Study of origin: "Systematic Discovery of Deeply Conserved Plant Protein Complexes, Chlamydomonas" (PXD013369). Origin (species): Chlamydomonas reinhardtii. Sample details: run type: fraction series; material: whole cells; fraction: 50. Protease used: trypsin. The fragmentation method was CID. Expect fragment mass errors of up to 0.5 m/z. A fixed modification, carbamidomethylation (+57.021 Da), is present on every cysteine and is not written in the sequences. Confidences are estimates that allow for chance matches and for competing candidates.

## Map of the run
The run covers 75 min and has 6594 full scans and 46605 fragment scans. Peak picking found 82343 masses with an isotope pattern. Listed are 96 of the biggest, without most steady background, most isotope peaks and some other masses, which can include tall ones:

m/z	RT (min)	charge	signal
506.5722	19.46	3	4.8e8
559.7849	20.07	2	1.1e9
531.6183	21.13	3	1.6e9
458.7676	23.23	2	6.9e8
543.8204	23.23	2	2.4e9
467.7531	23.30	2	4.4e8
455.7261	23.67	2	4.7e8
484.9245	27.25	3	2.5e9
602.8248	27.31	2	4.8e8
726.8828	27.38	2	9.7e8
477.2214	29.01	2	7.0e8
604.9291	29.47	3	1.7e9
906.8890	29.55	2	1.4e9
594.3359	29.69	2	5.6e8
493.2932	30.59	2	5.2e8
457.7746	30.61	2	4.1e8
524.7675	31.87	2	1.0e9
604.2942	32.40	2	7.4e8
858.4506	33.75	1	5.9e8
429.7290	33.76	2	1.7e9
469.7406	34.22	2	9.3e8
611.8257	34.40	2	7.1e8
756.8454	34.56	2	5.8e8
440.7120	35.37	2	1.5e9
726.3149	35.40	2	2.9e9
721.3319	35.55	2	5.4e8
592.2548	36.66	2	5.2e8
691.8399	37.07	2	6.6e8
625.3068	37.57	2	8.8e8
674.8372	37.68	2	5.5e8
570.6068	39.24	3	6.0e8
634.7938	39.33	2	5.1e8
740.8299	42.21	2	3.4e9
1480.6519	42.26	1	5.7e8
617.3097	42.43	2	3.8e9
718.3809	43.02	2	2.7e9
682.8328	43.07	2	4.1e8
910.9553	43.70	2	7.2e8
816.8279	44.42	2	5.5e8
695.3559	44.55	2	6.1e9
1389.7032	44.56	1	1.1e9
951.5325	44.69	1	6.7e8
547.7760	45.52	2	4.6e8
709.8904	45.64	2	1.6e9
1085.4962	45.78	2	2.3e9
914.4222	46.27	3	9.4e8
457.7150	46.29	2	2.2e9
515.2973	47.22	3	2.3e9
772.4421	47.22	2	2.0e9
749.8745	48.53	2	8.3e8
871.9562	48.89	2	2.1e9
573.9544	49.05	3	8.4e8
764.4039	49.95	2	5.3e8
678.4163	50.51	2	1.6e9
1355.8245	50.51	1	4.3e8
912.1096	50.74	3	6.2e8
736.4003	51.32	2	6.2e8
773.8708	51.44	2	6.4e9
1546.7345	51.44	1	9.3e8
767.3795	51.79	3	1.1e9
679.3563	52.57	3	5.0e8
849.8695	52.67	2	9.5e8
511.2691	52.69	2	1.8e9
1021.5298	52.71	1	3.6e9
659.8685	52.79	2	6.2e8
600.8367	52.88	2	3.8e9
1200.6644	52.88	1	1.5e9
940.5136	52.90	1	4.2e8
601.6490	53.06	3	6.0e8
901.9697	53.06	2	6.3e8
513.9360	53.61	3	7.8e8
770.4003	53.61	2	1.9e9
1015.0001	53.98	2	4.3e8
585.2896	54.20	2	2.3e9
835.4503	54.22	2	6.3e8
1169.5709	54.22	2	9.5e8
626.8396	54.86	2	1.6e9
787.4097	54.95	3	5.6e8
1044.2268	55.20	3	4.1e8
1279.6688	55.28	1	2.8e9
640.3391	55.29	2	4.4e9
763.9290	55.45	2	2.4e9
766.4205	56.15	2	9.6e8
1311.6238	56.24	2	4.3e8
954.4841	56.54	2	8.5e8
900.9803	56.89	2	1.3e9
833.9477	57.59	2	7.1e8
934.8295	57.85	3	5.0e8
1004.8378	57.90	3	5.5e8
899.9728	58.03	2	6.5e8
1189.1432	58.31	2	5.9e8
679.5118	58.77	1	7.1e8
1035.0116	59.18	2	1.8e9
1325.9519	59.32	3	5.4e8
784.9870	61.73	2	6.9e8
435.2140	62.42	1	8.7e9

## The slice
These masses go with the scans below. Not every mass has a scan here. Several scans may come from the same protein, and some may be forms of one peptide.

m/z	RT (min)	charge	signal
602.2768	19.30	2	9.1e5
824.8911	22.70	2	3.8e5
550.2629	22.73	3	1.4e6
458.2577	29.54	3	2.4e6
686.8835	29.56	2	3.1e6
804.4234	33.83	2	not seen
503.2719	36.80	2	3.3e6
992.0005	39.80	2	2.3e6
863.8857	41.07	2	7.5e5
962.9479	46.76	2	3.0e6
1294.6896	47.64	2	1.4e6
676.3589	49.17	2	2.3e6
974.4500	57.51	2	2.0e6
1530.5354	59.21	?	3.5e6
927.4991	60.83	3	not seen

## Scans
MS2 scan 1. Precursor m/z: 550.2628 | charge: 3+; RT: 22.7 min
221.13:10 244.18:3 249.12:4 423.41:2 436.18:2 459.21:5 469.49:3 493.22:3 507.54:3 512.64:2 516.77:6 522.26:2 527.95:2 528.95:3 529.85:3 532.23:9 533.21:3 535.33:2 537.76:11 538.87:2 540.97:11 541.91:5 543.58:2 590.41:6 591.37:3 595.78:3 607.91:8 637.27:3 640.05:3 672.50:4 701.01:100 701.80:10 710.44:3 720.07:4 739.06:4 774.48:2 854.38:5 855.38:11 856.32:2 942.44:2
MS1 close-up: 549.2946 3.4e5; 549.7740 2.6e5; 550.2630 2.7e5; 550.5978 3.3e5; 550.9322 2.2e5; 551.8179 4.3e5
Peptide call: TFGECRPQVDPASGK
Posterior probability: 95%
Runners-up: none
From: serine--tRNA ligase (CHLRE_03g189400v5, A8IRT6)
Peak assignments: 459.21: y5 | 527.95: y10^2 | 607.91: y11^2 | 672.50: y12^2 | 701.01: y13^2 | 774.48: y14^2 | 249.12: b2 | 595.78: b10^2 | 221.13: a2

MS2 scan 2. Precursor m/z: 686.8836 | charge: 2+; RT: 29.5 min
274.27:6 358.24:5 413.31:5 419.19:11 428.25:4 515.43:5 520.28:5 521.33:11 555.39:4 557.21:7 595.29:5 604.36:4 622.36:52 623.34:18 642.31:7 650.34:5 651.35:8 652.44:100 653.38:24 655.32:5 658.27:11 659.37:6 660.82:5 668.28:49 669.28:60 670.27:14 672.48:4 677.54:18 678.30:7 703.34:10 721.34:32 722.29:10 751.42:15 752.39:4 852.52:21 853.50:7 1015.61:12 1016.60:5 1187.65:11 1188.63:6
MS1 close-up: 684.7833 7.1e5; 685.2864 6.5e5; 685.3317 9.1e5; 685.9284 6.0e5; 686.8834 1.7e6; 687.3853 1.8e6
Peptide call: GKGDYTVPPAIVR
Posterior probability: 99%
Runners-up: none
From: ATP-dependent Clp protease proteolytic subunit (CHLRE_06g299650v5, A8INX1)
Peak assignments: 274.27: y2 | 555.39: y5 | 652.44: y6 | 751.42: y7 | 852.52: y8 | 1015.61: y9 | 1187.65: y11 | 658.27: y12^2 | 358.24: b4 | 521.33: b5 | 622.36: b6 | 721.34: b7 | 604.36: b6-H2O | 703.34: b7-H2O | 623.34: b6 isotope | 653.38: y6 isotope | 722.29: b7 isotope | 752.39: y7 isotope | 853.50: y8 isotope | 1016.60: y9 isotope | 1188.63: y11 isotope

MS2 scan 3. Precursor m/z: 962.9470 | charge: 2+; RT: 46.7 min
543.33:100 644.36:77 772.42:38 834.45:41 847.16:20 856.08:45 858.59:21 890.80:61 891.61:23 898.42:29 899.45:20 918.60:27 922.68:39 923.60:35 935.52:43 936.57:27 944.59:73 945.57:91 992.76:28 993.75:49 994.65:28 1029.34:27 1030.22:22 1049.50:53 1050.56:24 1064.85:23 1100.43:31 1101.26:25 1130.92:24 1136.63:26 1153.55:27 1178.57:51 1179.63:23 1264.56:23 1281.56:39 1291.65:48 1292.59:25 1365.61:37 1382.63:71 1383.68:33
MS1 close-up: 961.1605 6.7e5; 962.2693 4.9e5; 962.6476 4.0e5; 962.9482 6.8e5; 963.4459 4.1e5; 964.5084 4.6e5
Peptide call: TLCCVLENYQTPDGVR
Posterior probability: 99%
Runners-up: none
From: serine--tRNA ligase (CHLRE_03g189400v5, A8IRT6)
Peak assignments: 543.33: y5 | 644.36: y6 | 772.42: y7 | 935.52: y8 | 1049.50: y9 | 1178.57: y10 | 1291.65: y11 | 856.08: y14^2 | 1153.55: b9 | 1281.56: b10 | 1382.63: b11 | 1264.56: b10-NH3 | 1365.61: b11-NH3 | 936.57: y8 isotope | 1050.56: y9 isotope | 1179.63: y10 isotope | 1292.59: y11 isotope | 1383.68: b11 isotope

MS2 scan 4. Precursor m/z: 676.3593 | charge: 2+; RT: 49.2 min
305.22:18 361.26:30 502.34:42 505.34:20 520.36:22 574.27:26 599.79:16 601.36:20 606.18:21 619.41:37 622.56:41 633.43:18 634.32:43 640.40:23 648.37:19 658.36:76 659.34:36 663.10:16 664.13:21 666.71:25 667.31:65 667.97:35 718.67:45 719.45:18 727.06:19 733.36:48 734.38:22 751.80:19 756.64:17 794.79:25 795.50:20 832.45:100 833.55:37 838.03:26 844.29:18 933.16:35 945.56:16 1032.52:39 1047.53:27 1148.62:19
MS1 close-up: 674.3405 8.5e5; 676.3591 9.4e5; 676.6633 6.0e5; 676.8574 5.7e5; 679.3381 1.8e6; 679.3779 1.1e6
Peptide call: GYVSIVVEEATGK
Posterior probability: 99%
Runners-up: none
From: C2 domain-containing protein (CHLRE_12g498950v5, A8JGI8)
Peak assignments: 305.22: y3 | 505.34: y5 | 634.32: y6 | 733.36: y7 | 832.45: y8 | 945.56: y9 | 1032.52: y10 | 520.36: b5 | 619.41: b6 | 1047.53: b10 | 1148.62: b11 | 502.34: b5-H2O | 601.36: b6-H2O | 667.31: p-H2O^2 | 734.38: y7 isotope | 833.55: y8 isotope

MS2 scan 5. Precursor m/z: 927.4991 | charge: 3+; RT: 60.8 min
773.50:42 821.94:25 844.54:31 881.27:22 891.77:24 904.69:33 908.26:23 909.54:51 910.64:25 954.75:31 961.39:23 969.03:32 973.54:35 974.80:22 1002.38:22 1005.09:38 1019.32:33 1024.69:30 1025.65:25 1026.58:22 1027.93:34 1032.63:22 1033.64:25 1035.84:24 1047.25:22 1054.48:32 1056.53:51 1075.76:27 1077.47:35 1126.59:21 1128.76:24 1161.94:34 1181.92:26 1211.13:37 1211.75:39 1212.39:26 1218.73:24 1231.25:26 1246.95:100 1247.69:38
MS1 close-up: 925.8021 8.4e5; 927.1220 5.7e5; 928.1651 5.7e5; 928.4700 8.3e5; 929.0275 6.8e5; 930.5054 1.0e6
Peptide call: LYNHVDLVLLLGIVNMEAGQEVAGGR
Posterior probability: 90%
Runners-up: none
From: serine--tRNA ligase (CHLRE_03g189400v5, A8IRT6)
Peak assignments: 773.50: y8 | 844.54: y9 | 973.54: y10 | 1218.73: y12 | 904.69: b16^2 | 969.03: b17^2 | 1161.94: b21^2 | 1211.13: b22^2 | 1246.95: b23^2 | 954.75: b8 or y19-H2O^2

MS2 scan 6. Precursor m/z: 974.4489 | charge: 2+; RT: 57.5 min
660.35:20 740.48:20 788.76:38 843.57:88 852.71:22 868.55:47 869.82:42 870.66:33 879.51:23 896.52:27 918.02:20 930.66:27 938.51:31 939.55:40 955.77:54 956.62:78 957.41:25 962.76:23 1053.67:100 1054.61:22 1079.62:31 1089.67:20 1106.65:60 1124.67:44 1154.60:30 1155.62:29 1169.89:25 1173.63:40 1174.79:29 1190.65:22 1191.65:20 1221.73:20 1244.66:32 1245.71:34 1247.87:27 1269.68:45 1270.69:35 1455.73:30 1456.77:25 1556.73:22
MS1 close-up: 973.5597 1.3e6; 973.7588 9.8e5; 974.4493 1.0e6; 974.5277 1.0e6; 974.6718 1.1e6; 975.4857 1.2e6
Peptide call: DQFTWDTNAGAFEAFVK via the M+1 peak
Posterior probability: 99%
Runners-up: none
From: C2 domain-containing protein (CHLRE_12g498950v5, A8JGI8)
Peak assignments: 740.48: y6 | 868.55: y8 | 939.55: y9 | 1053.67: y10 | 1154.60: y11 | 1269.68: y12 | 1455.73: y13 | 1556.73: y14 | 852.71: y15^2 | 1079.62: b9 | 660.35: b5-H2O | 1054.61: y10 isotope | 1270.69: y12 isotope | 1456.77: y13 isotope

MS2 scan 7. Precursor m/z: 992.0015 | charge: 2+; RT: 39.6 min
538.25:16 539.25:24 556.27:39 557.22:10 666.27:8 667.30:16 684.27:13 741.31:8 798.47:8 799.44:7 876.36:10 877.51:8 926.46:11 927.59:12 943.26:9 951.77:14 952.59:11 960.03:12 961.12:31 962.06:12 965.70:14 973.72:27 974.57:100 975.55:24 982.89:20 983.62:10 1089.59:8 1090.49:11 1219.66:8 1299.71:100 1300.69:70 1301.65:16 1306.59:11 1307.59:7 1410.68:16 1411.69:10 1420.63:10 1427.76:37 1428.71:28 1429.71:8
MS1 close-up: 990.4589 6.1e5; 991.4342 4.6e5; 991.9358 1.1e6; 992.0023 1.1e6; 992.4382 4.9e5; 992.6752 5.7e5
Peptide call: QEANLQPNVTFGQPPNTK
Posterior probability: 90%
Runners-up: none
From: C2 domain-containing protein (CHLRE_12g498950v5, A8JGI8)
Peak assignments: 741.31: y7 | 1299.71: y12 | 1427.76: y13 | 666.27: b6-H2O | 538.25: b5-H2O or y5-H2O | 539.25: b5-NH3 or y5-NH3 | 556.27: y5 or b5 | 667.30: b6-NH3 or y6-NH3 | 684.27: b6 or y6 | 1410.68: b13-NH3 or y13-NH3 | 982.89: p-H2O^2 | 1300.69: y12 isotope | 1428.71: y13 isotope

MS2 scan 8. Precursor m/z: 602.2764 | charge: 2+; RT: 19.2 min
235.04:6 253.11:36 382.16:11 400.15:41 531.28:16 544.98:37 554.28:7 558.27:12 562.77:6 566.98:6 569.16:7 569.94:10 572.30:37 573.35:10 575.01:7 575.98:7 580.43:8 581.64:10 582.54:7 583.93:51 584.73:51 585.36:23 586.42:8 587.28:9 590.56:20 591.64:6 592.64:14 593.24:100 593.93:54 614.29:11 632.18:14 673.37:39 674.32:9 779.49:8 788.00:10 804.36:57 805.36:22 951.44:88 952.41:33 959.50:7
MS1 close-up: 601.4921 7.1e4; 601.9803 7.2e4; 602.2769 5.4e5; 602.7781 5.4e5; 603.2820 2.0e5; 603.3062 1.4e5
Peptide call: DHFMTPEQAK
Posterior probability: 99%
Runners-up: none
From: ATP-dependent Clp protease proteolytic subunit (CHLRE_06g299650v5, A8INX1)
Peak assignments: 572.30: y5 | 673.37: y6 | 804.36: y7 | 951.44: y8 | 544.98: y9^2 | 253.11: b2 | 400.15: b3 | 531.28: b4 | 632.18: b5 | 554.28: y5-H2O | 235.04: b2-H2O | 382.16: b3-H2O | 614.29: b5-H2O | 593.24: p-H2O^2 | 573.35: y5 isotope | 674.32: y6 isotope | 805.36: y7 isotope | 952.41: y8 isotope

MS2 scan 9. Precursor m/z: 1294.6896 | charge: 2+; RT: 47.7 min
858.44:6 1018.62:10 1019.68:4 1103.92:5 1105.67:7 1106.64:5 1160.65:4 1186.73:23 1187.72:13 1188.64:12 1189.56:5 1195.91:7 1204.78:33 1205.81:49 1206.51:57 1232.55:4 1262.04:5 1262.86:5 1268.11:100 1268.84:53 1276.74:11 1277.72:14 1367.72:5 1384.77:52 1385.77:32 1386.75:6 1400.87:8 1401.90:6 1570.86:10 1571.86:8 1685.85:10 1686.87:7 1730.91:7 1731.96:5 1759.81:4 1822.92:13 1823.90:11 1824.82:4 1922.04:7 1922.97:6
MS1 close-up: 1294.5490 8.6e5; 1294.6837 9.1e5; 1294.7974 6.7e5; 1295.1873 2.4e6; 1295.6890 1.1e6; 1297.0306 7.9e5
Peptide call: VVAIGNIVHDSVPVSQDEANNAIVK
Posterior probability: 90%
Runners-up: none
From: serine--tRNA ligase (CHLRE_03g189400v5, A8IRT6)
Peak assignments: 858.44: y8 | 1188.64: y11 | 1384.77: y13 | 1570.86: y15 | 1685.85: y16 | 1822.92: y17 | 1922.04: y18 | 1195.91: y23^2 | 1018.62: b10 | 1105.67: b11 | 1204.78: b12 | 1400.87: b14 | 1730.91: b17 | 1367.72: y13-NH3 | 1186.73: b12-H2O | 1019.68: b10 isotope | 1106.64: b11 isotope | 1189.56: y11 isotope | 1385.77: y13 isotope | 1401.90: b14 isotope | 1571.86: y15 isotope | 1686.87: y16 isotope | 1731.96: b17 isotope | 1823.90: y17 isotope | 1922.97: y18 isotope

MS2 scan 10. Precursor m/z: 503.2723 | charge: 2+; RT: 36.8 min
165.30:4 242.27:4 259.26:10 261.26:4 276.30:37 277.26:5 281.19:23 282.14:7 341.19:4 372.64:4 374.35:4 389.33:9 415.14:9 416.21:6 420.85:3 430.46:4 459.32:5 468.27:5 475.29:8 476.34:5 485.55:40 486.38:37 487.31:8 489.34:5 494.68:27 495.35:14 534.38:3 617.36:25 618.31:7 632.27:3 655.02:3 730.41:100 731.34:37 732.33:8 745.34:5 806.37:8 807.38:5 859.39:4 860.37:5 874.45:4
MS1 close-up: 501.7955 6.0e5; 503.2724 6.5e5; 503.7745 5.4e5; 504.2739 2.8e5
Peptide call: FQLDQLNK
Posterior probability: 99%
Runners-up: none
From: serine--tRNA ligase (CHLRE_03g189400v5, A8IRT6)
Peak assignments: 261.26: y2 | 374.35: y3 | 617.36: y5 | 730.41: y6 | 276.30: b2 | 389.33: b3 | 632.27: b5 | 745.34: b6 | 859.39: b7 | 259.26: b2-NH3 | 618.31: y5 isotope | 731.34: y6 isotope

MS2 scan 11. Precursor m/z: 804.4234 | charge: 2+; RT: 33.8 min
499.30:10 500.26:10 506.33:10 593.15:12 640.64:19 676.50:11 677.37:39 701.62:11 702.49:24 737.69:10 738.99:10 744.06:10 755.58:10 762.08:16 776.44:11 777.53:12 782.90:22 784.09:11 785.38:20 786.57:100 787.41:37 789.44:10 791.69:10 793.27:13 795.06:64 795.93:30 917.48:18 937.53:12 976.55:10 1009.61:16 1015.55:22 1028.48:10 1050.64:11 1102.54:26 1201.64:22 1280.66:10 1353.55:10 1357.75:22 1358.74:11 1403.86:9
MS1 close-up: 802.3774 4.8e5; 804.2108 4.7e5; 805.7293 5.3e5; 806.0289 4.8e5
Peptide call: LHGVVSPETVDEVAR
Posterior probability: 90%
Runners-up: none
From: C2 domain-containing protein (CHLRE_12g498950v5, A8JGI8)
Peak assignments: 789.44: y7 | 1015.55: y9 | 1102.54: y10 | 1201.64: y11 | 1357.75: y13 | 506.33: b5 | 795.06: p-H2O^2 | 1358.74: y13 isotope

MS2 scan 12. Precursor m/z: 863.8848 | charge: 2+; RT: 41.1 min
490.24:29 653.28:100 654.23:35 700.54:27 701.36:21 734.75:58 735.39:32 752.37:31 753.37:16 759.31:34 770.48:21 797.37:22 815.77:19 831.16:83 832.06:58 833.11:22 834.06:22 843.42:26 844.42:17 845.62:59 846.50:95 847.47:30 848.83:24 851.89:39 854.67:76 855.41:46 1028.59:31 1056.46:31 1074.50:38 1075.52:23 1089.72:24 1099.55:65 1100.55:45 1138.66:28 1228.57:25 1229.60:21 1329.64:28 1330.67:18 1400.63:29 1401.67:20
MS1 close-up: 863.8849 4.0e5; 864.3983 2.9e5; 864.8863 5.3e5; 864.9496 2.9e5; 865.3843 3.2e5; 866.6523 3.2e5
Peptide call: YYATESM(+15.99)LVYDEAR
Posterior probability: 99%
Runners-up: none
From: Divinyl chlorophyllide a 8-vinyl-reductase, chloroplastic (CHLRE_01g042800v5, A8HMQ3)
Peak assignments: 490.24: y4 | 653.28: y5 | 752.37: y6 | 1099.55: y9 | 1228.57: y10 | 1329.64: y11 | 1400.63: y12 | 1074.50: b9 | 735.39: y6-NH3 | 1056.46: b9-H2O | 854.67: p-H2O^2 | 654.23: y5 isotope | 753.37: y6 isotope | 1075.52: b9 isotope | 1100.55: y9 isotope | 1229.60: y10 isotope | 1330.67: y11 isotope | 1401.67: y12 isotope

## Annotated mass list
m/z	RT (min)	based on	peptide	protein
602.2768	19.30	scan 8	DHFMTPEQAK	ATP-dependent Clp protease proteolytic subunit (A8INX1)
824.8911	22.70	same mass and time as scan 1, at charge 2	TFGECRPQVDPASGK	serine--tRNA ligase (A8IRT6)
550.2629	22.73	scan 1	TFGECRPQVDPASGK	serine--tRNA ligase (A8IRT6)
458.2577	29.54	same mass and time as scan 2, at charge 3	GKGDYTVPPAIVR	ATP-dependent Clp protease proteolytic subunit (A8INX1)
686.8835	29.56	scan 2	GKGDYTVPPAIVR	ATP-dependent Clp protease proteolytic subunit (A8INX1)
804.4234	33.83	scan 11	LHGVVSPETVDEVAR	C2 domain-containing protein (A8JGI8)
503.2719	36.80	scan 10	FQLDQLNK	serine--tRNA ligase (A8IRT6)
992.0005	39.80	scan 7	QEANLQPNVTFGQPPNTK	C2 domain-containing protein (A8JGI8)
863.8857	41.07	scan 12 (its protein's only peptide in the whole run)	YYATESM(+15.99)LVYDEAR	Divinyl chlorophyllide a 8-vinyl-reductase, chloroplastic (A8HMQ3) (rests on one peptide)
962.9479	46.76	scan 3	TLCCVLENYQTPDGVR	serine--tRNA ligase (A8IRT6)
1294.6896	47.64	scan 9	VVAIGNIVHDSVPVSQDEANNAIVK	serine--tRNA ligase (A8IRT6)
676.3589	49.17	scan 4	GYVSIVVEEATGK	C2 domain-containing protein (A8JGI8)
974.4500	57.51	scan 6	DQFTWDTNAGAFEAFVK via the M+1 peak	C2 domain-containing protein (A8JGI8)
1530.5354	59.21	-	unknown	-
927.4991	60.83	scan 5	LYNHVDLVLLLGIVNMEAGQEVAGGR	serine--tRNA ligase (A8IRT6)

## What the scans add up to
- Scans 1, 3, 5, 9 and 10: 5 peptides of serine--tRNA ligase (CHLRE_03g189400v5, A8IRT6). These scans cover residues 47-54, 105-144, 146-171 and 408-423 of its 472 residues.
- Scans 2 and 8: 2 peptides of ATP-dependent Clp protease proteolytic subunit (CHLRE_06g299650v5, A8INX1). These scans cover residues 229-238 and 249-261 of its 283 residues.
- Scans 4, 6, 7 and 11: 4 peptides of C2 domain-containing protein (CHLRE_12g498950v5, A8JGI8). These scans cover residues 9-21, 25-41, 153-170 and 176-190 of its 240 residues.